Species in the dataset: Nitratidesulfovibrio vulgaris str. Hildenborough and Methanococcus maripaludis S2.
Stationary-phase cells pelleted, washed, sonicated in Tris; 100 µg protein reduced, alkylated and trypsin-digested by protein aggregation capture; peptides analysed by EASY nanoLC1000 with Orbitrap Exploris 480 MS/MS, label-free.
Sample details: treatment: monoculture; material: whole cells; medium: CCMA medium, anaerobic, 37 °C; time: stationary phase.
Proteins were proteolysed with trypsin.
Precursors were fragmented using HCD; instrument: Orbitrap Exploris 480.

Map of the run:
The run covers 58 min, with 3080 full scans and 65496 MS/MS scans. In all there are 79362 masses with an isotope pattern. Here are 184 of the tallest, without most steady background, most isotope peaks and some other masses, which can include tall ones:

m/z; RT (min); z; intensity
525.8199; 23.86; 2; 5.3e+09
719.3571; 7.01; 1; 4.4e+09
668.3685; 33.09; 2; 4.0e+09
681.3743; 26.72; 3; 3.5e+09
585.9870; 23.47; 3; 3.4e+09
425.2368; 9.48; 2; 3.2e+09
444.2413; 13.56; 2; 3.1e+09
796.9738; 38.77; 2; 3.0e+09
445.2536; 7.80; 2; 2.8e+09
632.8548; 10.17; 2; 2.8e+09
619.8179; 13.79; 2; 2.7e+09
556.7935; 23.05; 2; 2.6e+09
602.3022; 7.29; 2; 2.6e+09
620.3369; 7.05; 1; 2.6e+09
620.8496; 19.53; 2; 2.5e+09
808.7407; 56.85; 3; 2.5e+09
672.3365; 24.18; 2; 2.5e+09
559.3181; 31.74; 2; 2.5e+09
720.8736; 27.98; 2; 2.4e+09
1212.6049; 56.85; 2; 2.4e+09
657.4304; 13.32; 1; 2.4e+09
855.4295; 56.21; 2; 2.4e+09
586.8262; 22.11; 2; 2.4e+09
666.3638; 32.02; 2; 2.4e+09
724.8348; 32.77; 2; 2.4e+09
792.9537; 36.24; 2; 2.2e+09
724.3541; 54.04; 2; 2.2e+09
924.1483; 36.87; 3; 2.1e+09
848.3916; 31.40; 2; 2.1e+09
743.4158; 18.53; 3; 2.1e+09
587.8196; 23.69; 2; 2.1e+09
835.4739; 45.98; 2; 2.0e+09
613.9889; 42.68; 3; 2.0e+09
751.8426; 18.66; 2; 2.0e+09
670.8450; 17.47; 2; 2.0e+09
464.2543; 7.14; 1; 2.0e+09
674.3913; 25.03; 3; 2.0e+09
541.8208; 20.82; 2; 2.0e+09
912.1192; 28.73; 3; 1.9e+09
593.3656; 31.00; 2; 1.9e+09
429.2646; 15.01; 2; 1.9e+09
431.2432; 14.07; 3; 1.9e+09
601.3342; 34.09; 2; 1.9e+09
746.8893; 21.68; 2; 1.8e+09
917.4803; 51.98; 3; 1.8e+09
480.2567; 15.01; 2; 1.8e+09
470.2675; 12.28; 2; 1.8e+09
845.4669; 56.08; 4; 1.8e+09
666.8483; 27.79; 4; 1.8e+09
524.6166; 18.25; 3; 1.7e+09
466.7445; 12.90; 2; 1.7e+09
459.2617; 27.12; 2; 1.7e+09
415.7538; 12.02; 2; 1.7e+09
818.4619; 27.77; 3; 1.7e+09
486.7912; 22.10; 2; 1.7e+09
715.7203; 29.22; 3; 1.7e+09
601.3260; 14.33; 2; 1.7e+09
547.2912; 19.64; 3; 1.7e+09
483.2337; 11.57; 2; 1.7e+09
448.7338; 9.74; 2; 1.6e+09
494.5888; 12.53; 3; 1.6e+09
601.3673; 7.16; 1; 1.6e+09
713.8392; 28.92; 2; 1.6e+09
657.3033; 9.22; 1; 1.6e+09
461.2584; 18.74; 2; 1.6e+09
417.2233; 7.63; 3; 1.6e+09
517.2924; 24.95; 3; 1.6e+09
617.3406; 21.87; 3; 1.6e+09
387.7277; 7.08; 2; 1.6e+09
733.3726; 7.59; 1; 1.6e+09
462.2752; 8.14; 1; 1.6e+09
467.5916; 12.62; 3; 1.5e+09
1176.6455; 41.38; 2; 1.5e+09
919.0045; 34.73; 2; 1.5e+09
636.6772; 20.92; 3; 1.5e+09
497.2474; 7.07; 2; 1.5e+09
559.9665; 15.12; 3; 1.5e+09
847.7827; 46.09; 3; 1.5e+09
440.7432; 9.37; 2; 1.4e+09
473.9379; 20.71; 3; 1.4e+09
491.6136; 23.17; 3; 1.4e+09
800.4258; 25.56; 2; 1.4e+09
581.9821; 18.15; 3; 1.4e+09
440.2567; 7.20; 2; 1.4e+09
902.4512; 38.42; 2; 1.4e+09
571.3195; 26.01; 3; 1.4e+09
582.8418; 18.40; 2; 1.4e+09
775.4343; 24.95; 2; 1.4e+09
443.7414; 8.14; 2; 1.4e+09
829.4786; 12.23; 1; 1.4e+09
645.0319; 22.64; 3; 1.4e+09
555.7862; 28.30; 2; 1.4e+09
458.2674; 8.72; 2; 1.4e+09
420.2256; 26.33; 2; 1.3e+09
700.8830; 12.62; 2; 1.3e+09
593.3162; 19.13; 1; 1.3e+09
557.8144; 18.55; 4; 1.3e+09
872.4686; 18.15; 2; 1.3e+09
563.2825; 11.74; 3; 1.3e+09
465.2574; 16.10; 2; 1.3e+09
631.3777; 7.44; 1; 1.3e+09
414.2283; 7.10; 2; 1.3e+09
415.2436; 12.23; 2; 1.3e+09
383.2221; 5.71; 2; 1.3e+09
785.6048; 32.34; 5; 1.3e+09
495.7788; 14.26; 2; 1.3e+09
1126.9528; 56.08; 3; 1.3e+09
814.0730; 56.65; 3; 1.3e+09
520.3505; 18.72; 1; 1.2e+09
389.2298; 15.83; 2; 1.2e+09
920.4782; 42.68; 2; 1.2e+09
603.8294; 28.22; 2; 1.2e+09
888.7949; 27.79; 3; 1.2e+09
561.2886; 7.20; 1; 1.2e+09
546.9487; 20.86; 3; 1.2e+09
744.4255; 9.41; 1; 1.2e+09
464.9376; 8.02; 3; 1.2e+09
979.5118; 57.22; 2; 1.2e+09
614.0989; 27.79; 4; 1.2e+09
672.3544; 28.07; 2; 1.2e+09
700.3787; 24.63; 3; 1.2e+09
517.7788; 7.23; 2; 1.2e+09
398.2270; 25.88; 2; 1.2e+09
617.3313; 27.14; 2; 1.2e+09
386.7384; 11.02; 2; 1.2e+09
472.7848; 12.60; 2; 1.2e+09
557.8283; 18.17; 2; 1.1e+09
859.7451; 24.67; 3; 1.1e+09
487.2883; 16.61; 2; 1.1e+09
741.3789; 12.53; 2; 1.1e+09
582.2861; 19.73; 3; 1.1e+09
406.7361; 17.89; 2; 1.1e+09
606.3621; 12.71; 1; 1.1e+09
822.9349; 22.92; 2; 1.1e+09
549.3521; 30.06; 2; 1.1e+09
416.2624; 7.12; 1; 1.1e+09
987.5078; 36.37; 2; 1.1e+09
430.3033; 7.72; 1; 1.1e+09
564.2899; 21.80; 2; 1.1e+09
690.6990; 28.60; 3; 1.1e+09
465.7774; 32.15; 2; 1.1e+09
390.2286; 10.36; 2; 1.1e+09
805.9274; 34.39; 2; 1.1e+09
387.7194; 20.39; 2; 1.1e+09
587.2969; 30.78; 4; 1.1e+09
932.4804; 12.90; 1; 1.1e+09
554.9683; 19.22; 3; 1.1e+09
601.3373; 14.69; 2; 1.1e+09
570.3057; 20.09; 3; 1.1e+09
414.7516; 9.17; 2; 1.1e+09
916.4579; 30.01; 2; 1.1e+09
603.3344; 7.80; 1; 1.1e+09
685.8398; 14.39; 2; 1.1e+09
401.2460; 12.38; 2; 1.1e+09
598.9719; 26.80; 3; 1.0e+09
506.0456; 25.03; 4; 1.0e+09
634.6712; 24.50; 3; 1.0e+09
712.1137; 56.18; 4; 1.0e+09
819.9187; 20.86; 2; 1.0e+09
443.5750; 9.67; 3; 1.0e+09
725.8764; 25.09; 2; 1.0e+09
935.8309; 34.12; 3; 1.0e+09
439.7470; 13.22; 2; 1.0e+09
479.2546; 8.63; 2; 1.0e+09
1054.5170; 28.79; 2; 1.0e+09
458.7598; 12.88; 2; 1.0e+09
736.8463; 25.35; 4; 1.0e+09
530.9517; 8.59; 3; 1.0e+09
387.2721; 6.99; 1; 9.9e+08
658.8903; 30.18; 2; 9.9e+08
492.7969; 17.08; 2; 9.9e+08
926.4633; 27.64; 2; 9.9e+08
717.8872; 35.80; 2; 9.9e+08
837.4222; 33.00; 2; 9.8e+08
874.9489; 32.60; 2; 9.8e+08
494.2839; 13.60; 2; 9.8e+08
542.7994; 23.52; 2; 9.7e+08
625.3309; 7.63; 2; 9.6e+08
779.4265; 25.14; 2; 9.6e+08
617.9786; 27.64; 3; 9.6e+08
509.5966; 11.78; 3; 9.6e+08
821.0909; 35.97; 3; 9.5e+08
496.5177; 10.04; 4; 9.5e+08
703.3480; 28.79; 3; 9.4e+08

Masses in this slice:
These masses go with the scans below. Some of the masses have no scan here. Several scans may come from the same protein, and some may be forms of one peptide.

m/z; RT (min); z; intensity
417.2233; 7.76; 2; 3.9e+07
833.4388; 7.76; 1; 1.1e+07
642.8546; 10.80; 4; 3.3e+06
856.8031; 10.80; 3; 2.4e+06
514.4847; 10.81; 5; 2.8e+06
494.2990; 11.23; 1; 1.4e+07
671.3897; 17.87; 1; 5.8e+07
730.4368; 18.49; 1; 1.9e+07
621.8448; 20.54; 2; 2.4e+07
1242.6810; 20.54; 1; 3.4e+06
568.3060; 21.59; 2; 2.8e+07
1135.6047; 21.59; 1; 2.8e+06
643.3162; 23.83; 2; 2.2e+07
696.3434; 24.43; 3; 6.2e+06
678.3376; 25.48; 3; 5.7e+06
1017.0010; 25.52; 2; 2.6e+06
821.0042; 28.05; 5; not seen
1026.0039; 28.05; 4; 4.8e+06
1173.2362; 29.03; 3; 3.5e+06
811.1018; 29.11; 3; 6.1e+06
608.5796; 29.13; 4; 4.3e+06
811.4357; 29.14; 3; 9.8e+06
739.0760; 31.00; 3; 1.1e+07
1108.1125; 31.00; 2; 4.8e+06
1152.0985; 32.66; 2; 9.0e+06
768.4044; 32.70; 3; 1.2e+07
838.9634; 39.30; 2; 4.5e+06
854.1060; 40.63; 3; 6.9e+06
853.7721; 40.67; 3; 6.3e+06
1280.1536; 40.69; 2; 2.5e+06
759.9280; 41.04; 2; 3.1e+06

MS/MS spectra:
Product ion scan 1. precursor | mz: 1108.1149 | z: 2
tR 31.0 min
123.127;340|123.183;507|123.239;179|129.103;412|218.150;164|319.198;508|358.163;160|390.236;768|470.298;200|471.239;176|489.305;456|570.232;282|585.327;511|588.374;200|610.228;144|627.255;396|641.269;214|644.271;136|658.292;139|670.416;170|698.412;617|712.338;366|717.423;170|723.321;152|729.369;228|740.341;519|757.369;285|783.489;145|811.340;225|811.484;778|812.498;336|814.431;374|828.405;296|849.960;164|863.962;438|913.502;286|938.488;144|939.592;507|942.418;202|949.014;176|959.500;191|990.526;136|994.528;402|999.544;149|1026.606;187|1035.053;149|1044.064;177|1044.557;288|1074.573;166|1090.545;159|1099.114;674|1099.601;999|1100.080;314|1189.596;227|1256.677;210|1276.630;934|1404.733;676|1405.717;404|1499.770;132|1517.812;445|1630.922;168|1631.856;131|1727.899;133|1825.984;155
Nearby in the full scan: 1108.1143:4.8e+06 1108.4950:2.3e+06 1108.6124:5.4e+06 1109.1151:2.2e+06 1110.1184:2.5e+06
Peptide candidates:
  KVLEDILKSDDEIEVVATAK | 99%
Peak assignments:
218.150  y2 +AK
319.198  y3 +T
390.236  y4 +A
489.305  y5 +V
588.374  y6 +V
717.423  y7 +E
1074.573  y10 +DEI
1189.596  y11 +D
1276.630  y12 +S
1404.733  y13 +K
1517.812  y14 +L
994.528  y18^2
1044.064  y19^2 +V
470.298  b4
585.327  b5 +D
698.412  b6 +I
939.592  b8 +LK
1256.677  b11 +SDD
814.431  b14^2 +EIE
863.962  b15^2 +V
1825.984  b16 +V
913.502  b16^2
949.014  b17^2 +A
999.544  b18^2 +T
1035.053  b19^2 +A
129.103  y1-H2O
812.498  y8-H2O
1727.899  y16-H2O
990.526  b18-H2O^2
670.416  a6
1099.114  prec-H2O^2
1099.601  prec-NH3^2
358.163  int LED
1044.557  y19^2 iso1

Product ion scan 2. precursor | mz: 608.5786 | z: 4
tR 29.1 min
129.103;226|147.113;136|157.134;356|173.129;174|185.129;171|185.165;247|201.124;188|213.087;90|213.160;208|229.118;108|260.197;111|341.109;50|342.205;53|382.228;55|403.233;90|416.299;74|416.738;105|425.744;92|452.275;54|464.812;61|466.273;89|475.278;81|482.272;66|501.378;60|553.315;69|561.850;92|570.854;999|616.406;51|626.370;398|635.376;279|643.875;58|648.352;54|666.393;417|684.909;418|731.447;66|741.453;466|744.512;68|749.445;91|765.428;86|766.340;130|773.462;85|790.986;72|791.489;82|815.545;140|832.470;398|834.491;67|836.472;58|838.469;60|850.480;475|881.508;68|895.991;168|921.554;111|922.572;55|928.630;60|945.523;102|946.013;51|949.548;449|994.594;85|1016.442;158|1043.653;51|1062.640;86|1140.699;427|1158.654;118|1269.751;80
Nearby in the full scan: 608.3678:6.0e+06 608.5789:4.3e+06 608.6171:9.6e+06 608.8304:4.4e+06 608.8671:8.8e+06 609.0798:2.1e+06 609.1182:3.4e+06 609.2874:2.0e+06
Peptide candidates:
  ALDNGAVDFIEKPSGSVSLDIRK | 90%
Peak assignments:
147.113  y1 +K
416.299  y3 +IR
731.447  y6 +SLD
1158.654  y11
643.875  y12^2 +K
838.469  y15^2 +FIE
895.991  y16^2 +D
945.523  y17^2 +V
185.129  b2 +AL
129.103  y1-H2O
157.134  a2
Probable co-eluting peptide: LAIRPDPSVLVEPDIAKDKILK [z=4] - y2 260.197, y4 501.378, y5 616.406, b6 666.393, b8 850.480, b9 949.548, y9 1043.653, b10 1062.640, y10 1140.699, y11 1269.751

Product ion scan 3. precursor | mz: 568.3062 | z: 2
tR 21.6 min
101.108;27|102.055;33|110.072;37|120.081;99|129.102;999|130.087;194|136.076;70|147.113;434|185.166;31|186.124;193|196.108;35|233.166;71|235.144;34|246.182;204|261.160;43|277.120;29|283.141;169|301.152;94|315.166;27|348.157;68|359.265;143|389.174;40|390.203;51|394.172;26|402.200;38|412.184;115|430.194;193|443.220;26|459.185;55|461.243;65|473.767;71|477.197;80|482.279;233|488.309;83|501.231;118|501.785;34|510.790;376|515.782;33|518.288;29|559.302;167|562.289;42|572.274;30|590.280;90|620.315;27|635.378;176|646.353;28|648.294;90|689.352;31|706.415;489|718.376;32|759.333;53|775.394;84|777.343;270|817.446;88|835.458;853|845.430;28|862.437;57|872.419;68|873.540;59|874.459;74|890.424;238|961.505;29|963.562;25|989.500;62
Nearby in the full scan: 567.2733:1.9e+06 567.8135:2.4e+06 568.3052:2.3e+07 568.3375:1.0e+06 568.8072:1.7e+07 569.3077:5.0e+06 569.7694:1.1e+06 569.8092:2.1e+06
Peptide candidates:
  DGKEAFELVK | 99%
Peak assignments:
147.113  y1 +K
246.182  y2 +V
359.265  y3 +L
488.309  y4 +E
635.378  y5 +F
706.415  y6 +A
835.458  y7 +E
482.279  y8^2 +K
510.790  y9^2 +G
301.152  b3 +DGK
430.194  b4 +E
501.231  b5 +A
648.294  b6 +F
777.343  b7 +E
389.174  b7^2
890.424  b8 +L
989.500  b9 +V
129.102  y1-H2O
130.087  y1-NH3
817.446  y7-H2O
473.767  y8-NH3^2
501.785  y9-H2O^2
283.141  b3-H2O
412.184  b4-H2O
759.333  b7-H2O
872.419  b8-H2O
402.200  a4
862.437  a8
961.505  a9
559.302  prec-H2O^2
186.124  int GK
277.120  int FE
315.166  int GKE
348.157  int EAF
390.203  int FEL
461.243  int AFEL
477.197  int EAFE
101.108  immonium K
102.055  immonium E
120.081  immonium F

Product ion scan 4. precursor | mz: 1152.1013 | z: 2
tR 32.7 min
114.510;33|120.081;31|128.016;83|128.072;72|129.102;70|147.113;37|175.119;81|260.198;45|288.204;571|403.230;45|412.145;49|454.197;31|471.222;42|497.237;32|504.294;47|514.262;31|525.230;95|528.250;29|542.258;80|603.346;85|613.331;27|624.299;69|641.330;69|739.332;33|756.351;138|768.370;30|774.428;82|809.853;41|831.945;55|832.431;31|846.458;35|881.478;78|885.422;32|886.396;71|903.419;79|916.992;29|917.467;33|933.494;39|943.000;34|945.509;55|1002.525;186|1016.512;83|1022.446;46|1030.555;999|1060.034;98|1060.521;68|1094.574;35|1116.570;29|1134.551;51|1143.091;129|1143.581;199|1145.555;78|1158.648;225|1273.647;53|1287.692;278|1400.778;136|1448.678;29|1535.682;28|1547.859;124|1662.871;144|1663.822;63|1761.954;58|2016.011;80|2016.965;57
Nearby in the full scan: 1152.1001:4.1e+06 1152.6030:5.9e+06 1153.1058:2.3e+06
Relative to scan 2, this peptide measures about 128.10 Da lighter. Moved by the same mass, divided by the ion's charge: that scan's y3 to 288.204 (y2 here), y6 to 603.346 (y5 here), y11 to 1030.555 (y10 here), y15^2 to 774.428 (y14^2 here), y16^2 to 831.945 (y15^2 here).
Peptide candidates:
  ALDNGAVDFIEKPSGSVSLDIR | 99%
Peak assignments:
175.119  y1 +R
288.204  y2 +I
403.230  y3 +D
603.346  y5 +SL
846.458  y8 +GSV
933.494  y9 +S
1030.555  y10 +P
1158.648  y11 +K
1287.692  y12 +E
1400.778  y13 +I
1547.859  y14 +F
774.428  y14^2
1662.871  y15 +D
831.945  y15^2
1761.954  y16 +V
881.478  y16^2
916.992  y17^2 +A
945.509  y18^2 +G
1002.525  y19^2 +N
1060.034  y20^2 +D
1116.570  y21^2 +L
471.222  b5
542.258  b6 +A
641.330  b7 +V
756.351  b8 +D
903.419  b9 +F
1016.512  b10 +I
1145.555  b11 +E
1273.647  b12 +K
2016.011  b20
454.197  b5-NH3
525.230  b6-NH3
624.299  b7-NH3
739.332  b8-NH3
885.422  b9-H2O
886.396  b9-NH3
514.262  a6
613.331  a7
1143.091  prec-H2O^2
1143.581  prec-NH3^2
120.081  immonium F

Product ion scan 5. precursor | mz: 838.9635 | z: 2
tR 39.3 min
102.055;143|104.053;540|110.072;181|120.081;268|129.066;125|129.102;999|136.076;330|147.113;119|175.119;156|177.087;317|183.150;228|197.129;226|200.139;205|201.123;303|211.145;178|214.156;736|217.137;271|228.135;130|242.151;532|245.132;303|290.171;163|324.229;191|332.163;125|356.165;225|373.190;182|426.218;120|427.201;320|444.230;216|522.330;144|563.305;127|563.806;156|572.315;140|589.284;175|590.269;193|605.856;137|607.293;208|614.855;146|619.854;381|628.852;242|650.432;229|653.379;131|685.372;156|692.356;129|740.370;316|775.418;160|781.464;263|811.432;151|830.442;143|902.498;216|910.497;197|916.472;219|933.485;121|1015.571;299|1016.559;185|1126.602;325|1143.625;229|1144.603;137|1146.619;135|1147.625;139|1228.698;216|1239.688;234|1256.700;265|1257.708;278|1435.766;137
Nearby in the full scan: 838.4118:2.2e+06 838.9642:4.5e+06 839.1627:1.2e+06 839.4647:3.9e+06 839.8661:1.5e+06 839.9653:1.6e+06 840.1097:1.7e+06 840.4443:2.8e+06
Peptide candidates:
  QIMAYKPTPILMLSA | 99%
Peak assignments:
177.087  y2 +SA
290.171  y3 +L
1435.766  y13
242.151  b2 +QI
373.190  b3 +M
444.230  b4 +A
607.293  b5 +Y
933.485  b8 +KPT
1143.625  b10 +PI
572.315  b10^2
1256.700  b11 +L
628.852  b11^2
356.165  b3-NH3
426.218  b4-H2O
427.201  b4-NH3
589.284  b5-H2O
590.269  b5-NH3
1126.602  b10-NH3
563.305  b10-H2O^2
563.806  b10-NH3^2
1239.688  b11-NH3
619.854  b11-H2O^2
685.372  b12-H2O^2
214.156  a2
830.442  prec-NH3^2
183.150  int PI-CO
201.123  int LS
211.145  int PI
217.137  int IM-CO
245.132  int IM
324.229  int PIL
332.163  int MLS
522.330  int PTPIL
104.053  immonium M
136.076  immonium Y
1257.708  b11 iso1

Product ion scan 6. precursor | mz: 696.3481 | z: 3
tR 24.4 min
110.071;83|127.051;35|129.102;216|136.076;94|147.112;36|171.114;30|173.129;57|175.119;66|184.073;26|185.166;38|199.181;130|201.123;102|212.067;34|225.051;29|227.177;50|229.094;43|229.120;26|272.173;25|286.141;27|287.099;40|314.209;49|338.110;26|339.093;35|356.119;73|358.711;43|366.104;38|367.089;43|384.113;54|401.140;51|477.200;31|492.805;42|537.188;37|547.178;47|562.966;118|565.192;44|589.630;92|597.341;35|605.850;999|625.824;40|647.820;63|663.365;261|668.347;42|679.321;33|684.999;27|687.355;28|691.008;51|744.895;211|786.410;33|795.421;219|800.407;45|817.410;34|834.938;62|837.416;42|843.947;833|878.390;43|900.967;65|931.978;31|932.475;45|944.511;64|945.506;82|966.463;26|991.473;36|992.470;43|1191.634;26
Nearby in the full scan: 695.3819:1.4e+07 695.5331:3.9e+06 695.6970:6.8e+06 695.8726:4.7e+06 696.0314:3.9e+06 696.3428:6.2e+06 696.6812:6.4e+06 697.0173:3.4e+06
Peptide candidates:
  GDNNPTYDPELIRAEQVR | 90%
Peak assignments:
175.119  y1 +R
492.805  y8^2
605.850  y10^2 +PE
663.365  y11^2 +D
744.895  y12^2 +Y
795.421  y13^2 +T
843.947  y14^2 +P
900.967  y15^2 +N
287.099  b3 +GDN
401.140  b4 +N
597.341  y10-NH3^2
786.410  y13-H2O^2
834.938  y14-H2O^2
384.113  b4-NH3
199.181  int LI-CO
227.177  int LI
229.094  int NN
477.200  int PTYD
136.076  immonium Y

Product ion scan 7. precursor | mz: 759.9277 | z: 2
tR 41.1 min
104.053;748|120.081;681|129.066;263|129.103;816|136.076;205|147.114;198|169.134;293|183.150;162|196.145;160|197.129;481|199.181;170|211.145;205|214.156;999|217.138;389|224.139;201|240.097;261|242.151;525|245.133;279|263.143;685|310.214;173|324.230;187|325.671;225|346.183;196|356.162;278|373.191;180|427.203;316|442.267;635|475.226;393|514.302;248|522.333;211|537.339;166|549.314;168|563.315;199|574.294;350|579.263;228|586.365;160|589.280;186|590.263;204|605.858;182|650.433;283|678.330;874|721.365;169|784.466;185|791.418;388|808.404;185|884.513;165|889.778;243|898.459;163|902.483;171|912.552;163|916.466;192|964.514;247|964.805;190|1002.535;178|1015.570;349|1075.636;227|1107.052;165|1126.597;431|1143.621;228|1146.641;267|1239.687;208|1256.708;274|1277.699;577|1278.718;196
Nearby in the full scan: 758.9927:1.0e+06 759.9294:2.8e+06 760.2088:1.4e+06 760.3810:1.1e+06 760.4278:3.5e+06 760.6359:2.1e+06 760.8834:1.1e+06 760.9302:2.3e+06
Against scan 5, this peptide measures about 158.07 Da lighter. Shared peaks include that scan's b2, b3, b10 and b11. Moved by the same mass: scan 5's y13 to 1277.699 (y11 here).
Peptide candidates:
  QIMAYKPTPILML | 99%
Peak assignments:
263.143  y2 +ML
586.365  y5 +PIL
784.466  y7 +PT
912.552  y8 +K
1075.636  y9 +Y
1277.699  y11 +MA
242.151  b2 +QI
373.191  b3 +M
1143.621  b10
1256.708  b11 +L
245.133  y2-H2O
224.139  b2-H2O
356.162  b3-NH3
427.203  b4-NH3
589.280  b5-H2O
590.263  b5-NH3
916.466  b8-NH3
1126.597  b10-NH3
563.315  b10-H2O^2
1239.687  b11-NH3
214.156  a2
324.230  int PIL
522.333  int PTPIL
104.053  immonium M
136.076  immonium Y

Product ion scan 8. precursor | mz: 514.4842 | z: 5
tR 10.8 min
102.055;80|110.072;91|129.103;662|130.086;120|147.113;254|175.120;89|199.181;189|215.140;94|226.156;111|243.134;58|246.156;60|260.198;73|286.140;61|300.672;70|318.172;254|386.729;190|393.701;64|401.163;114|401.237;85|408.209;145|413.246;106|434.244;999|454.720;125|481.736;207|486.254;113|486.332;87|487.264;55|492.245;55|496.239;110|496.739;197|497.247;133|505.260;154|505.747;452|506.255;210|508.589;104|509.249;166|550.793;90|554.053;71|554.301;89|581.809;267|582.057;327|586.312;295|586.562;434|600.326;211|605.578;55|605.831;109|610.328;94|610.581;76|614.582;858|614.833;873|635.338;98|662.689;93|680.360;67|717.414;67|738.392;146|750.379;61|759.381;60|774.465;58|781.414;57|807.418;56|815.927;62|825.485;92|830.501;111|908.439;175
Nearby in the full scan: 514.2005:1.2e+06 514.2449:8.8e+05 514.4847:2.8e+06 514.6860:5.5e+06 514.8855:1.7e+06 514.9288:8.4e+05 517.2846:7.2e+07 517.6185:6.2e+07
Peptide candidates:
  ILENIKKEKQDESSTPKPQVEK | 90%
Peak assignments:
147.113  y1 +K
300.672  y5^2
825.485  y7 +PK
413.246  y7^2
662.689  y17^3
738.392  y19^3 +NI
781.414  y20^3 +E
129.103  y1-H2O
130.086  y1-NH3
486.254  y4-NH3
199.181  a2
102.055  immonium E

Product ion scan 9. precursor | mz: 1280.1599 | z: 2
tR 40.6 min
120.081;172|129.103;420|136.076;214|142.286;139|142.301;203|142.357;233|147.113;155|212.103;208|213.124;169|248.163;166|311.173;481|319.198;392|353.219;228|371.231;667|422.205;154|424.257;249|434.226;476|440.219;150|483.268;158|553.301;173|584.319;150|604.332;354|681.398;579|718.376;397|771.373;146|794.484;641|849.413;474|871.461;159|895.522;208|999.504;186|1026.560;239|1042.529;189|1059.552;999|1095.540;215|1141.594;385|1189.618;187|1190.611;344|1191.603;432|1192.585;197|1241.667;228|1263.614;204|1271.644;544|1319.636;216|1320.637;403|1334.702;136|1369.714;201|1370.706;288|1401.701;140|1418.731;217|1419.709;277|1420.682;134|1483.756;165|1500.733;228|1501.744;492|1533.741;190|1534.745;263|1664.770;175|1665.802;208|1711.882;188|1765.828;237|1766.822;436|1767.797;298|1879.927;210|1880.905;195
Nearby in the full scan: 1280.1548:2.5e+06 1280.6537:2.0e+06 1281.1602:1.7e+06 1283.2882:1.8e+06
Peptide candidates:
  KLEPNVITMDVEMPIMNGIDATK | 99%
Peak assignments:
147.113  y1 +K
248.163  y2 +T
319.198  y3 +A
434.226  y4 +D
604.332  y6 +GI
718.376  y7 +N
849.413  y8 +M
1059.552  y10 +PI
1190.611  y11 +M
1319.636  y12 +E
1533.741  y14 +DV
1664.770  y15 +M
1765.828  y16 +T
371.231  b3 +KLE
681.398  b6 +PNV
794.484  b7 +I
895.522  b8 +T
1026.560  b9 +M
1141.594  b10 +D
1369.714  b12 +VE
1500.733  b13 +M
129.103  y1-H2O
1042.529  y10-NH3
1401.701  y13-NH3
353.219  b3-H2O
1271.644  prec-NH3^2
212.103  int PN
311.173  int PNV
424.257  int PNVI
1370.706  b12 iso1
1534.745  y14 iso1
1766.822  y16 iso1

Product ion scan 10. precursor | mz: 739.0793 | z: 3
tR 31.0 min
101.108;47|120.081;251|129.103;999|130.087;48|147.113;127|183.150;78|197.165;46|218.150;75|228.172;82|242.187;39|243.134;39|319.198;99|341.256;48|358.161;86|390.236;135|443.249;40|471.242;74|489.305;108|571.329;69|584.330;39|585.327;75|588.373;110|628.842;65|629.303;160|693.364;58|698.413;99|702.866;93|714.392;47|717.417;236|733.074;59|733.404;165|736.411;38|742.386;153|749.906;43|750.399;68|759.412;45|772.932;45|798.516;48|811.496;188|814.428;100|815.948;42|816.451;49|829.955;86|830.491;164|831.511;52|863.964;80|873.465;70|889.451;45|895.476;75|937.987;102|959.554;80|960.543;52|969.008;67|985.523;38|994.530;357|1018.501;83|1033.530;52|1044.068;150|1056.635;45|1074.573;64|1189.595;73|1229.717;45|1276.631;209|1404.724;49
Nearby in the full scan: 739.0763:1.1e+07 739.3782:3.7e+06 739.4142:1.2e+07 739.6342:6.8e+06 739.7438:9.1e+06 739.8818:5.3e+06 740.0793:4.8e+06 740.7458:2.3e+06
Same neutral mass as scan 1, at another charge and at about the same time. The peaks in common include scan 1's y6, y7, y10, y11, y12, y13, y18^2 and y19^2.
Peptide candidates:
  KVLEDILKSDDEIEVVATAK | 99%
Peak assignments:
147.113  y1 +K
218.150  y2 +A
319.198  y3 +T
390.236  y4 +A
489.305  y5 +V
588.373  y6 +V
717.417  y7 +E
1074.573  y10 +DEI
1189.595  y11 +D
1276.631  y12 +S
1404.724  y13 +K
702.866  y13^2
759.412  y14^2 +L
815.948  y15^2 +I
873.465  y16^2 +D
937.987  y17^2 +E
994.530  y18^2 +L
1044.068  y19^2 +V
228.172  b2 +KV
341.256  b3 +L
585.327  b5 +ED
698.413  b6 +I
811.496  b7 +L
571.329  b10^2 +KSD
628.842  b11^2 +D
693.364  b12^2 +E
749.906  b13^2 +I
814.428  b14^2 +E
863.964  b15^2 +V
129.103  y1-H2O
130.087  y1-NH3
750.399  y14-H2O^2
985.523  y18-H2O^2
101.108  a1
733.074  prec-H2O^3
733.404  prec-NH3^3
242.187  int LK
243.134  int LE
358.161  int LED
816.451  y15^2 iso1

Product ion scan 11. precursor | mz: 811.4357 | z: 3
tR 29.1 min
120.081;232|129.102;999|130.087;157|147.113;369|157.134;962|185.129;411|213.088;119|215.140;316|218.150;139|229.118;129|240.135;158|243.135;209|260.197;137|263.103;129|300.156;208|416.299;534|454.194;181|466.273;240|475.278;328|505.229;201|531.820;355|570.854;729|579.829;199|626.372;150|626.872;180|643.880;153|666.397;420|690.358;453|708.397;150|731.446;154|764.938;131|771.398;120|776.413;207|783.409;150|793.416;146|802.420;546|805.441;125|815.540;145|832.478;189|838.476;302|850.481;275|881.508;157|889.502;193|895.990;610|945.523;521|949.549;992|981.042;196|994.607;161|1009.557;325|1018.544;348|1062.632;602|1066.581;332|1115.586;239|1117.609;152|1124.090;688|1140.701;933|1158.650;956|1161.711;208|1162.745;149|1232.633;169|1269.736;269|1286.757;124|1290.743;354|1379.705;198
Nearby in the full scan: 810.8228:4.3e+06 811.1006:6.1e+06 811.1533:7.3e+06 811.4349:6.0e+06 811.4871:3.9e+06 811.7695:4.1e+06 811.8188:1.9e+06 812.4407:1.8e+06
Peptide candidates:
  ALDNGAVDFIEKPSGSVSLDIRK at M+1 | 99%
Peak assignments:
147.113  y1 +K
416.299  y3 +IR
731.446  y6 +SLD
1158.650  y11
579.829  y11^2
1286.757  y12 +K
643.880  y12^2
708.397  y13^2 +E
764.938  y14^2 +I
838.476  y15^2 +F
895.990  y16^2 +D
945.523  y17^2 +V
981.042  y18^2 +A
1009.557  y19^2 +G
1066.581  y20^2 +N
1124.090  y21^2 +D
185.129  b2 +AL
300.156  b3 +D
129.102  y1-H2O
130.087  y1-NH3
454.194  b5-NH3
157.134  a2
215.140  int IE-CO
229.118  int LD
243.135  int IE
263.103  int DF
505.229  int DFIE
120.081  immonium F

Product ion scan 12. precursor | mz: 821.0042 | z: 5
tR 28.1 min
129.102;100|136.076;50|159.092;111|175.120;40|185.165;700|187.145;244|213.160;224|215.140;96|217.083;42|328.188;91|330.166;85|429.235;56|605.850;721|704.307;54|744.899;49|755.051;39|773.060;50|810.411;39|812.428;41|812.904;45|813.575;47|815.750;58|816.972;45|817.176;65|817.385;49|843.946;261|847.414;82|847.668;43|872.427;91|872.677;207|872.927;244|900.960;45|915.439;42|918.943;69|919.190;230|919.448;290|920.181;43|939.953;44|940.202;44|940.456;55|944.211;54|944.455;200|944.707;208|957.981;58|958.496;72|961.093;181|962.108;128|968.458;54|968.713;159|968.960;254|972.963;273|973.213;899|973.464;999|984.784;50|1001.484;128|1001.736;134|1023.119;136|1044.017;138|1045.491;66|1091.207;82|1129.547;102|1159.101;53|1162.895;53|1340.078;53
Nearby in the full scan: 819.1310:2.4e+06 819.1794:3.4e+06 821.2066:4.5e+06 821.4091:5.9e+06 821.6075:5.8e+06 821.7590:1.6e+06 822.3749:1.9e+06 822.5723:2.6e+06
Against scan 6, the neutral mass is about 2013.96 Da heavier. The peaks in common include that scan's y1, y10^2, y12^2, y14^2 and y15^2.
Peptide candidates:
  VIDTWTDSEGNKYYITKGDNNPTYDPELIRAEQVR | 90%
Peak assignments:
175.120  y1 +R
605.850  y10^2
744.899  y12^2 +YD
843.946  y14^2 +PT
900.960  y15^2 +N
957.981  y16^2 +N
1044.017  y18^2 +GD
810.411  y21^3 +ITK
1162.895  y30^3
213.160  b2 +VI
328.188  b3 +D
429.235  b4 +T
185.165  a2
817.385  prec-H2O^5
330.166  int IDT
136.076  immonium Y
159.092  immonium W

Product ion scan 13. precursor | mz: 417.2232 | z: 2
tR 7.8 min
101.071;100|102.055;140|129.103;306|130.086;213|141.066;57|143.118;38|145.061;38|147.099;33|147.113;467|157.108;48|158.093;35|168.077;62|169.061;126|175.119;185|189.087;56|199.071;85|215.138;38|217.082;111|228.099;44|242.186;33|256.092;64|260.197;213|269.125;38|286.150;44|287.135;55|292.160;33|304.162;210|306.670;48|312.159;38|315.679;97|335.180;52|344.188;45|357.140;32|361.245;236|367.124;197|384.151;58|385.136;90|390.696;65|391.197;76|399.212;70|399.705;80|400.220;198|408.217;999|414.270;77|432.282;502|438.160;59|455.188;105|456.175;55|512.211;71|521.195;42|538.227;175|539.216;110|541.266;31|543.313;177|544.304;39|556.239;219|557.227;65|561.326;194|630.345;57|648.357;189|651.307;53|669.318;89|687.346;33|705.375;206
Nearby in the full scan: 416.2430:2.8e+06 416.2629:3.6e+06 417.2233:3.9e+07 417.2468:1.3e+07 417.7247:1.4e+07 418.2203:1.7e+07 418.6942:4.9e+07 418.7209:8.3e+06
Peptide candidates:
  QGSEATLK | 99%
Peak assignments:
147.113  y1 +K
260.197  y2 +L
361.245  y3 +T
432.282  y4 +A
561.326  y5 +E
648.357  y6 +S
705.375  y7 +G
129.103  y1-H2O
130.086  y1-NH3
242.186  y2-H2O
414.270  y4-H2O
543.313  y5-H2O
544.304  y5-NH3
630.345  y6-H2O
315.679  y6-H2O^2
344.188  y7-H2O^2
168.077  b2-H2O
169.061  b2-NH3
256.092  b3-NH3
384.151  b4-H2O
385.136  b4-NH3
455.188  b5-H2O
456.175  b5-NH3
556.239  b6-H2O
557.227  b6-NH3
669.318  b7-H2O
101.071  a1
158.093  a2
408.217  prec-H2O^2
145.061  int GS
189.087  int SE-CO
199.071  int SE-H2O
215.138  int TL
217.082  int SE
102.055  immonium E

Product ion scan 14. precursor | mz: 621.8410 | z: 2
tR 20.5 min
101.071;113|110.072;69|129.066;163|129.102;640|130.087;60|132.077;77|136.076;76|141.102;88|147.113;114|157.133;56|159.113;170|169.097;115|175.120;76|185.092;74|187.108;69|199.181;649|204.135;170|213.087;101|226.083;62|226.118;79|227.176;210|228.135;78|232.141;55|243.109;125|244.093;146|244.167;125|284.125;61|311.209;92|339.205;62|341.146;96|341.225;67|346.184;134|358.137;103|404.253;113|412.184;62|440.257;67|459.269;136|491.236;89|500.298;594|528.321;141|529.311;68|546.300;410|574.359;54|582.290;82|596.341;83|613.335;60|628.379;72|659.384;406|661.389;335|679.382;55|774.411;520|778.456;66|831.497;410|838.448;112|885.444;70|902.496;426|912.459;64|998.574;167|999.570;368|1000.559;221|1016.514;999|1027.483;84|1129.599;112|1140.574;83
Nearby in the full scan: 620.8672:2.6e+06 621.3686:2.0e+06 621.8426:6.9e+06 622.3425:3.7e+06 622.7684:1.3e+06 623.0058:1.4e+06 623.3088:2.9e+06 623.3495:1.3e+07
Peptide candidates:
  IINQDLSINGR | 85%
Peak assignments:
175.120  y1 +R
232.141  y2 +G
346.184  y3 +N
459.269  y4 +I
546.300  y5 +S
659.384  y6 +L
774.411  y7 +D
1016.514  y9 +NQ
1129.599  y10 +I
227.176  b2 +II
885.444  y8-NH3
679.382  b6-H2O
199.181  a2
613.335  prec-NH3^2
358.137  int NQD
101.071  immonium Q

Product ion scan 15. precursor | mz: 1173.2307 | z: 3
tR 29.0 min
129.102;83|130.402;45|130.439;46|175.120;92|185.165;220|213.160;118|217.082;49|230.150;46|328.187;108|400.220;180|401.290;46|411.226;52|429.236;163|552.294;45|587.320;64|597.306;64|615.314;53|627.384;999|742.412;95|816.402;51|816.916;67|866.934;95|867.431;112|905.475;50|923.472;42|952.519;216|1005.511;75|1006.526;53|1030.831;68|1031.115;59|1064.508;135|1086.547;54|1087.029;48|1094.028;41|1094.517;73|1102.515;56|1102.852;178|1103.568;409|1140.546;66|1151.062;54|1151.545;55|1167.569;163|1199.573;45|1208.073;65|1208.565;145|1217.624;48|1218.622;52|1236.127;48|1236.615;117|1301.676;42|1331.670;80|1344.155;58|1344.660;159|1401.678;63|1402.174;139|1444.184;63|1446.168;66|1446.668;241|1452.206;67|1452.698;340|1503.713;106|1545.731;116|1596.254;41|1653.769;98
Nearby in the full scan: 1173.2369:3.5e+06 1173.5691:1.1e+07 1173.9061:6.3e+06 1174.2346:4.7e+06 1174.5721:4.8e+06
Relative to scan 12, the neutral mass is about 583.31 Da lighter. Recurring here: that scan's b2, b3, b4 and y1. Shifted by that mass, divided by the ion's charge: that scan's y14^2 to 552.294 (y9^2 here).
Peptide candidates:
  VIDTWTDSEGNKYYITKGDNNPTYDPELIR | 99%
Peak assignments:
175.120  y1 +R
401.290  y3 +LI
627.384  y5 +PE
742.412  y6 +D
905.475  y7 +Y
1006.526  y8 +T
1103.568  y9 +P
552.294  y9^2
1217.624  y10 +N
1331.670  y11 +N
1446.668  y12 +D
1503.713  y13 +G
816.402  y14^2 +K
866.934  y15^2 +T
923.472  y16^2 +I
1086.547  y18^2 +YY
1236.127  y21^2 +GNK
1344.155  y23^2 +SE
1401.678  y24^2 +D
1452.206  y25^2 +T
1102.515  y28^3 +DTW
213.160  b2 +VI
328.187  b3 +D
429.236  b4 +T
615.314  b5 +W
1094.028  b19^2
1208.073  b21^2 +NN
1446.168  b25^2
411.226  b4-H2O
597.306  b5-H2O
185.165  a2
587.320  a5
1167.569  prec-NH3^3
217.082  int DT
230.150  int TK
867.431  y15^2 iso1
1102.852  y28^3 iso1
1208.565  b21^2 iso1
1218.622  y10 iso1
1344.660  y23^2 iso1
1402.174  y24^2 iso1

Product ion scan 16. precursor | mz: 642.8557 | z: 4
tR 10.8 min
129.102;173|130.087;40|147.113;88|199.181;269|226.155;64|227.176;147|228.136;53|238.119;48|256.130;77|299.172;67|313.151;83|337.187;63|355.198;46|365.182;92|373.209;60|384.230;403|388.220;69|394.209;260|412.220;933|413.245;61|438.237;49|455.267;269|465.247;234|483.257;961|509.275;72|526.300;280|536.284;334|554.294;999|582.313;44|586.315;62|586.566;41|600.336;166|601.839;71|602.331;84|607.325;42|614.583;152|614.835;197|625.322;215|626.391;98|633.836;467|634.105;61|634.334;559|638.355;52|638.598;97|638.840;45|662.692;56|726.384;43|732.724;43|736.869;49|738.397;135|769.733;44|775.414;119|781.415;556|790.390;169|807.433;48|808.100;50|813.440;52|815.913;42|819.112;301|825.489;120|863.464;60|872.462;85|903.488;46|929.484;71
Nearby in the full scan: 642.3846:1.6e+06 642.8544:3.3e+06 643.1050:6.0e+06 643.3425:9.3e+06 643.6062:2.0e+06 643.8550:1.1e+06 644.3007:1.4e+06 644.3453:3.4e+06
Same neutral mass as scan 8, in a different charge state and at about the same time. Recurring here: scan 8's y1, y7, y7^2, y17^3, y19^3 and y20^3.
Peptide candidates:
  ILENIKKEKQDESSTPKPQVEK | 90%
Peak assignments:
147.113  y1 +K
600.336  y5
825.489  y7 +PK
413.245  y7^2
736.869  y13^2
929.484  y16^2 +KEK
662.692  y17^3 +K
738.397  y19^3 +NI
781.415  y20^3 +E
586.315  y20^4
819.112  y21^3 +L
614.583  y21^4
227.176  b2 +IL
872.462  b15^2
808.100  b21^3
129.102  y1-H2O
130.087  y1-NH3
726.384  b12-NH3^2
863.464  b15-H2O^2
199.181  a2
638.355  prec-H2O^4
638.598  prec-NH3^4
586.566  y20^4 iso1
614.835  y21^4 iso1

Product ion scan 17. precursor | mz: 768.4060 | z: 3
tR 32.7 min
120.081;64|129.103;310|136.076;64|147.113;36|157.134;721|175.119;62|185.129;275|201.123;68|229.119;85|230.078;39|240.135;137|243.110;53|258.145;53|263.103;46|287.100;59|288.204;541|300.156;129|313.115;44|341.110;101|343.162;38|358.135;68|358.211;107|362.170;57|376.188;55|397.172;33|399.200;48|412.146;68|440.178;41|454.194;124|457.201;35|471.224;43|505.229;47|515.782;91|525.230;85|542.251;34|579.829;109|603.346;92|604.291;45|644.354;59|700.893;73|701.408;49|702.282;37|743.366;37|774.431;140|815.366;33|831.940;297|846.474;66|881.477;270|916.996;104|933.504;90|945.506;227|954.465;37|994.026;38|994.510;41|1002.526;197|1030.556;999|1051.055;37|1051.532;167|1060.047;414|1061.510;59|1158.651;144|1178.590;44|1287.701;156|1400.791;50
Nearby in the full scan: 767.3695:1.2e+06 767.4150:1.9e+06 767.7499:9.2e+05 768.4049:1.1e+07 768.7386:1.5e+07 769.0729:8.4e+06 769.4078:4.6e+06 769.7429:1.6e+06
The same neutral mass as scan 4, at another charge and at about the same time. Shared peaks include scan 4's y13, y14^2, y15^2, y16^2, y17^2, y18^2, y19^2 and y20^2.
Peptide candidates:
  ALDNGAVDFIEKPSGSVSLDIR | 99%
Peak assignments:
175.119  y1 +R
288.204  y2 +I
603.346  y5 +SLD
846.474  y8 +GSV
933.504  y9 +S
1030.556  y10 +P
515.782  y10^2
1158.651  y11 +K
579.829  y11^2
1287.701  y12 +E
644.354  y12^2
1400.791  y13 +I
700.893  y13^2
774.431  y14^2 +F
831.940  y15^2 +D
881.477  y16^2 +V
916.996  y17^2 +A
945.506  y18^2 +G
1002.526  y19^2 +N
1060.047  y20^2 +D
185.129  b2 +AL
300.156  b3 +D
471.224  b5 +NG
1051.532  y20-NH3^2
397.172  b4-NH3
454.194  b5-NH3
525.230  b6-NH3
157.134  a2
201.123  int SL
229.119  int LD
230.078  int DN
240.135  int EK-H2O
243.110  int NGA
258.145  int EK
263.103  int DF
287.100  int DNG
343.162  int LDN
358.135  int DNGA
362.170  int VDF
376.188  int DFI
505.229  int DFIE
120.081  immonium F

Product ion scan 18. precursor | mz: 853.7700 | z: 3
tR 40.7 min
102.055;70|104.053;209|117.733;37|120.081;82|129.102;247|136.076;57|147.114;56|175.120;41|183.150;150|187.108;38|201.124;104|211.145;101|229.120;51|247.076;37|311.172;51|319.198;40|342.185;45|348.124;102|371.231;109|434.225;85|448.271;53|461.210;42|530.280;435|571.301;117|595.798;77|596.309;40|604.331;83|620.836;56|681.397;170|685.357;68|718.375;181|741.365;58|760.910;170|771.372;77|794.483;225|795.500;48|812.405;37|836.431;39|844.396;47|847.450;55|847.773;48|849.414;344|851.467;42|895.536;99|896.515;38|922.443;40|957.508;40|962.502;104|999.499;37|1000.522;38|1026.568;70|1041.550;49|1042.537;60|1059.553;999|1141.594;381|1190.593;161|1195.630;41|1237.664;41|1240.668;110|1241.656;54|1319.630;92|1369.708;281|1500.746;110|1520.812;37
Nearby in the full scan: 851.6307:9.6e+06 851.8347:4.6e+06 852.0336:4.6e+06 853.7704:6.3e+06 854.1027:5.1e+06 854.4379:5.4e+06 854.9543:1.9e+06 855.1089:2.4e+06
Same neutral mass as scan 9, at another charge and at about the same time. Recurring here: scan 9's y3, y4, y6, y7, y8, y10, y11 and y12.
Peptide candidates:
  KLEPNVITMDVEMPIMNGIDATK | 99%
Peak assignments:
147.114  y1 +K
319.198  y3 +AT
434.225  y4 +D
604.331  y6 +GI
718.375  y7 +N
849.414  y8 +M
962.502  y9 +I
1059.553  y10 +P
530.280  y10^2
1190.593  y11 +M
595.798  y11^2
1319.630  y12 +E
371.231  b3 +KLE
681.397  b6 +PNV
794.483  b7 +I
895.536  b8 +T
448.271  b8^2
1026.568  b9 +M
1141.594  b10 +D
571.301  b10^2
1240.668  b11 +V
620.836  b11^2
1369.708  b12 +E
685.357  b12^2
1500.746  b13 +M
129.102  y1-H2O
1041.550  y10-H2O
1042.537  y10-NH3
847.773  prec-H2O^3
183.150  int PI-CO
201.124  int VE-CO
211.145  int PI
229.120  int VE
247.076  int MD
311.172  int PNV
342.185  int MPI
348.124  int TMD
461.210  int ITMD
102.055  immonium E
104.053  immonium M

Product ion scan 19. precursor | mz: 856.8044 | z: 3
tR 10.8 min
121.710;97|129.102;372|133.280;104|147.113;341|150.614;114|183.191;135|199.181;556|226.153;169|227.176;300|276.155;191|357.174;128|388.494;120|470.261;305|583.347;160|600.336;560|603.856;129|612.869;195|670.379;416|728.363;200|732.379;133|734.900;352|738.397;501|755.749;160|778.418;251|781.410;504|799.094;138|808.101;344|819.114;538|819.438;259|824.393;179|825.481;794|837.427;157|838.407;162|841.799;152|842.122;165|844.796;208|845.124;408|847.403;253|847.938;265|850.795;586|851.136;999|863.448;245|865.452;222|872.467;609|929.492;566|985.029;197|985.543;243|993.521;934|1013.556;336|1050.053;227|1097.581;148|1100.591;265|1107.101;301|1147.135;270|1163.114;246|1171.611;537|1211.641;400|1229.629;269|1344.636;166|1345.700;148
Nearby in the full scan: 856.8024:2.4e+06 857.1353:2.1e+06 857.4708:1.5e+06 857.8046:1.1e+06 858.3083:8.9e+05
Same neutral mass as scan 16, at another charge and at about the same time. Shared peaks include that scan's b2, b15^2, y1, y5, y7, y16^2, y19^3 and y20^3.
Peptide candidates:
  ILENIKKEKQDESSTPKPQVEK | 99%
Peak assignments:
147.113  y1 +K
276.155  y2 +E
600.336  y5 +PQV
825.481  y7 +PK
1013.556  y9 +ST
1100.591  y10 +S
1229.629  y11 +E
929.492  y16^2
993.521  y17^2 +K
1050.053  y18^2 +I
1107.101  y19^2 +N
738.397  y19^3
1171.611  y20^2 +E
781.410  y20^3
227.176  b2 +IL
470.261  b4 +EN
583.347  b5 +I
612.869  b10^2
670.379  b11^2 +D
734.900  b12^2 +E
778.418  b13^2 +S
872.467  b15^2 +ST
985.029  b17^2 +PK
1097.581  b19^2 +PQ
1147.135  b20^2 +V
1211.641  b21^2 +E
129.102  y1-H2O
728.363  y13-NH3^2
1163.114  y20-NH3^2
603.856  b10-H2O^2
863.448  b15-H2O^2
199.181  a2
850.795  prec-H2O^3
851.136  prec-NH3^3
226.153  int PK
357.174  int LEN

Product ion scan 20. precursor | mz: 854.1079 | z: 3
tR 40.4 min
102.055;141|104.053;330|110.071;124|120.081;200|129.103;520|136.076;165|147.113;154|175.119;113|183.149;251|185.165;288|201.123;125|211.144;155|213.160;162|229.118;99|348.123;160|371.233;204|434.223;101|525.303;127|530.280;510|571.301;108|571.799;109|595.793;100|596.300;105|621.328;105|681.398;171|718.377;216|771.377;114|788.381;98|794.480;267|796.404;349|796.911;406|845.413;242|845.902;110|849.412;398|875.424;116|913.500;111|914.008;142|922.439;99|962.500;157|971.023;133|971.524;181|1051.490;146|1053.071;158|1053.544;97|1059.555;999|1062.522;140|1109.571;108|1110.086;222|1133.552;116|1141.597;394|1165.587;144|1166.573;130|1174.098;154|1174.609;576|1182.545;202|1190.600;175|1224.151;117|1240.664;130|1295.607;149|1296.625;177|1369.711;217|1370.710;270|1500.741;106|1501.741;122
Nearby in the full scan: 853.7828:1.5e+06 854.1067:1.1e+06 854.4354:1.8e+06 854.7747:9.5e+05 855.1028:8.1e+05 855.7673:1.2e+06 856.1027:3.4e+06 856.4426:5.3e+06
Peptide candidates:
  KLEPNVITMDVEMPIMNGIDATK at M+1 | 99%
Peak assignments:
147.113  y1 +K
434.223  y4 +DAT
718.377  y7 +NGI
849.412  y8 +M
962.500  y9 +I
1059.555  y10 +P
530.280  y10^2
1190.600  y11 +M
595.793  y11^2
371.233  b3 +KLE
681.398  b6 +PNV
794.480  b7 +I
1141.597  b10 +TMD
571.301  b10^2
1240.664  b11 +V
1369.711  b12 +E
1500.741  b13 +M
129.103  y1-H2O
348.123  int TMD
525.303  int PNVIT
102.055  immonium E
104.053  immonium M
571.799  b10^2 iso1
596.300  y11^2 iso1
1370.710  b12 iso1
1501.741  b13 iso1

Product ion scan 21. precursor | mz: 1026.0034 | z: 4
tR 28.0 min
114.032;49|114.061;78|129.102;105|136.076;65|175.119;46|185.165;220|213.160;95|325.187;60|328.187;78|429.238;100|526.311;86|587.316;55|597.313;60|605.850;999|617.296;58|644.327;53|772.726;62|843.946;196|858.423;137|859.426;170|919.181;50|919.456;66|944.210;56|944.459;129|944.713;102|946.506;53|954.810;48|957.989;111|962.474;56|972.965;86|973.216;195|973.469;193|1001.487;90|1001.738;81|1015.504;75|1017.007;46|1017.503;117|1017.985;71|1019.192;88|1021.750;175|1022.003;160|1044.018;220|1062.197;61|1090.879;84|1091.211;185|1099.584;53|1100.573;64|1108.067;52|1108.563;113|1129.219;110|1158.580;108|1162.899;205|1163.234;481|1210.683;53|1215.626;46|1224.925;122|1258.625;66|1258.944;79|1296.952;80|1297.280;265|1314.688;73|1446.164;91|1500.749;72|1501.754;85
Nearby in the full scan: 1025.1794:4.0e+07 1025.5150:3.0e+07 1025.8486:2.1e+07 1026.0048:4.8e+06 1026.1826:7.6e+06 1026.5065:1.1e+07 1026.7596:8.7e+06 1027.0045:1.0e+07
The same neutral mass as scan 12, in a different charge state and at about the same time. The peaks in common include scan 12's b3, b4, y1, y10^2, y14^2, y16^2, y18^2 and y30^3.
Peptide candidates:
  VIDTWTDSEGNKYYITKGDNNPTYDPELIRAEQVR | 90%
Peak assignments:
175.119  y1 +R
1210.683  y10
605.850  y10^2
843.946  y14^2
957.989  y16^2 +NN
1015.504  y17^2 +D
1044.018  y18^2 +G
1108.067  y19^2 +K
1158.580  y20^2 +T
772.726  y20^3
1090.879  y28^3
1129.219  y29^3 +D
1162.899  y30^3 +T
1224.925  y31^3 +W
944.210  y32^4 +T
1296.952  y33^3 +D
972.965  y33^4
213.160  b2 +VI
328.187  b3 +D
429.238  b4 +T
1446.164  b25^2
185.165  a2
1021.750  prec-NH3^4
136.076  immonium Y
944.459  y32^4 iso1
944.713  y32^4 iso2
973.216  y33^4 iso1
973.469  y33^4 iso2
1022.003  prec-NH3^4 iso1
1091.211  y28^3 iso1
1108.563  y19^2 iso1
1163.234  y30^3 iso1
1297.280  y33^3 iso1

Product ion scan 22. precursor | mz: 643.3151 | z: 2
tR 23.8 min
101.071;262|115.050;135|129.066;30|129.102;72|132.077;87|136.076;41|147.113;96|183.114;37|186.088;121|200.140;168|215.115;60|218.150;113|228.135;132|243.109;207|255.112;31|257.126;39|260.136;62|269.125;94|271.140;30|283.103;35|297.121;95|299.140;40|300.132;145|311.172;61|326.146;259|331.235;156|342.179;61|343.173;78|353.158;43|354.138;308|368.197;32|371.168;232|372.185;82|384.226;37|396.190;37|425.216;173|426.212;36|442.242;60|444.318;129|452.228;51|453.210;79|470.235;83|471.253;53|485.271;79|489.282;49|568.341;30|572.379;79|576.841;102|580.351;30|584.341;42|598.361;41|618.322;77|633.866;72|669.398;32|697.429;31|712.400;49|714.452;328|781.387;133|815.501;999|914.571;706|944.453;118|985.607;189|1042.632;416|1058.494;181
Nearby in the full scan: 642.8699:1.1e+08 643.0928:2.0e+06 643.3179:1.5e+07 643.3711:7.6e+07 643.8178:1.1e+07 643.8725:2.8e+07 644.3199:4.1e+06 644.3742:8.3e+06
Peptide candidates:
  NLNYYELNSR | 90%
Peak assignments:
489.282  y4
618.322  y5 +E
781.387  y6 +Y
944.453  y7 +Y
1058.494  y8 +N
228.135  b2 +NL
342.179  b3 +N
200.140  a2
136.076  immonium Y
Probable co-eluting peptide: GGQGAVTAAQILAK [z=2] - b2 115.050, y1 147.113, y2 218.150, b3 243.109, b4 300.132, y3 331.235, b5 371.168, y4 444.318, b6 470.235, y5 572.379, y7 714.452, y8 815.501, y9 914.571, y10 985.607, y11 1042.632

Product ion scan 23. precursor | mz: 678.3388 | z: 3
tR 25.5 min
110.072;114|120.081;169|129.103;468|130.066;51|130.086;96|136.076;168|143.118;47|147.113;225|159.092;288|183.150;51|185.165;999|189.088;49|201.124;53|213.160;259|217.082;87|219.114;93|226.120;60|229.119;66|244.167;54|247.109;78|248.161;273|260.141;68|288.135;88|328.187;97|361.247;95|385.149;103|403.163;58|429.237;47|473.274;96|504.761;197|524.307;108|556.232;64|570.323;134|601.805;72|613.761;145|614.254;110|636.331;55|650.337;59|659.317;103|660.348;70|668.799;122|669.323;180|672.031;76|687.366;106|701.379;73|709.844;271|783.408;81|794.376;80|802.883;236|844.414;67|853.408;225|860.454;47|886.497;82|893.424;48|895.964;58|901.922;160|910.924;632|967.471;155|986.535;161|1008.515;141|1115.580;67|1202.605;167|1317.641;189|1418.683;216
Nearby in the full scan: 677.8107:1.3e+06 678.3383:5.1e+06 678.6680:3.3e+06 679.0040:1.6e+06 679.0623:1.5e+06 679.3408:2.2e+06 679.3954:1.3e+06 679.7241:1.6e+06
Compared with scan 15, the neutral mass is about 1484.68 Da lighter. The peaks in common include that scan's b2, b3 and b4. Shifted by that mass, divided by the ion's charge: that scan's y23^2 to 601.805 (y10^2 here).
Peptide candidates:
  VIDTWTDSEGNKYYITK | 99%
Peak assignments:
147.113  y1 +K
248.161  y2 +T
361.247  y3 +I
524.307  y4 +Y
687.366  y5 +Y
986.535  y8 +GNK
1115.580  y9 +E
1202.605  y10 +S
601.805  y10^2
1317.641  y11 +D
659.317  y11^2
1418.683  y12 +T
709.844  y12^2
802.883  y13^2 +W
853.408  y14^2 +T
910.924  y15^2 +D
967.471  y16^2 +I
213.160  b2 +VI
328.187  b3 +D
429.237  b4 +T
893.424  b15^2
129.103  y1-H2O
130.086  y1-NH3
794.376  y13-NH3^2
844.414  y14-H2O^2
901.922  y15-H2O^2
185.165  a2
189.088  int DT-CO
201.124  int ID-CO
217.082  int DT
229.119  int ID
260.141  int TW-CO
288.135  int TW
385.149  int DTW-H2O
403.163  int DTW
136.076  immonium Y
159.092  immonium W

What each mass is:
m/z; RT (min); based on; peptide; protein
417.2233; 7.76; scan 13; QGSEATLK; cheB
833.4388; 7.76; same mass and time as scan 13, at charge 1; QGSEATLK; cheB
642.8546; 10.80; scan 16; ILENIKKEKQDESSTPKPQVEK; cheB
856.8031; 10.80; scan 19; ILENIKKEKQDESSTPKPQVEK; cheB
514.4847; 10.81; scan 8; ILENIKKEKQDESSTPKPQVEK; cheB
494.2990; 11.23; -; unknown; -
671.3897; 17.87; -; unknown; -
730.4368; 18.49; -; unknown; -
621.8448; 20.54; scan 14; IINQDLSINGR; Microsomal signal peptidase 21 KD subunit (Q6M084)
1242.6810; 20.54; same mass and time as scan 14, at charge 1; IINQDLSINGR; Microsomal signal peptidase 21 KD subunit (Q6M084)
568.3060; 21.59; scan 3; DGKEAFELVK; cheB
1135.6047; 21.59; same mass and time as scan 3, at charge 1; DGKEAFELVK; cheB
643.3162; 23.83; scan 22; NLNYYELNSR; Microsomal signal peptidase 21 KD subunit (Q6M084)
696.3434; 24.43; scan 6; GDNNPTYDPELIRAEQVR; Microsomal signal peptidase 21 KD subunit (Q6M084)
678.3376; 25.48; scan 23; VIDTWTDSEGNKYYITK; Microsomal signal peptidase 21 KD subunit (Q6M084)
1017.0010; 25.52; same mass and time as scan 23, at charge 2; VIDTWTDSEGNKYYITK; Microsomal signal peptidase 21 KD subunit (Q6M084)
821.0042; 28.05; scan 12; VIDTWTDSEGNKYYITKGDNNPTYDPELIRAEQVR; Microsomal signal peptidase 21 KD subunit (Q6M084)
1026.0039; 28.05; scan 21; VIDTWTDSEGNKYYITKGDNNPTYDPELIRAEQVR; Microsomal signal peptidase 21 KD subunit (Q6M084)
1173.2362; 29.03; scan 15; VIDTWTDSEGNKYYITKGDNNPTYDPELIR; Microsomal signal peptidase 21 KD subunit (Q6M084)
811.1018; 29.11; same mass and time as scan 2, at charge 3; ALDNGAVDFIEKPSGSVSLDIRK; cheB
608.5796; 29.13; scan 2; ALDNGAVDFIEKPSGSVSLDIRK; cheB
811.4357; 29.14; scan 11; ALDNGAVDFIEKPSGSVSLDIRK at M+1; cheB
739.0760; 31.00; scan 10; KVLEDILKSDDEIEVVATAK; cheB
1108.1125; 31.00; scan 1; KVLEDILKSDDEIEVVATAK; cheB
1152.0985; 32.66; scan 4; ALDNGAVDFIEKPSGSVSLDIR; cheB
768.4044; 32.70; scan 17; ALDNGAVDFIEKPSGSVSLDIR; cheB
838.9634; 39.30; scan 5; QIMAYKPTPILMLSA; cheB
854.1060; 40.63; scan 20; KLEPNVITMDVEMPIMNGIDATK at M+1; cheB
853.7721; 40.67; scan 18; KLEPNVITMDVEMPIMNGIDATK; cheB
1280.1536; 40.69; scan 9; KLEPNVITMDVEMPIMNGIDATK; cheB
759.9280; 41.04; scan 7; QIMAYKPTPILML; cheB

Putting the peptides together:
- Scans 1, 2, 3, 4, 5, 7, 8, 9, 10, 11, 13, 16, 17, 18, 19 and 20: 9 peptides of Protein-glutamate methylesterase/protein-glutamine glutaminase (cheB, P62647). These scans cover residues 17-84, 88-118 and 142-163 of its 365 residues.
- Scans 6, 12, 14, 15, 21, 22 and 23: 6 peptides of Microsomal signal peptidase 21 KD subunit (MMP0387, Q6M084). These scans cover residues 79-99 and 122-156 of its 207 residues.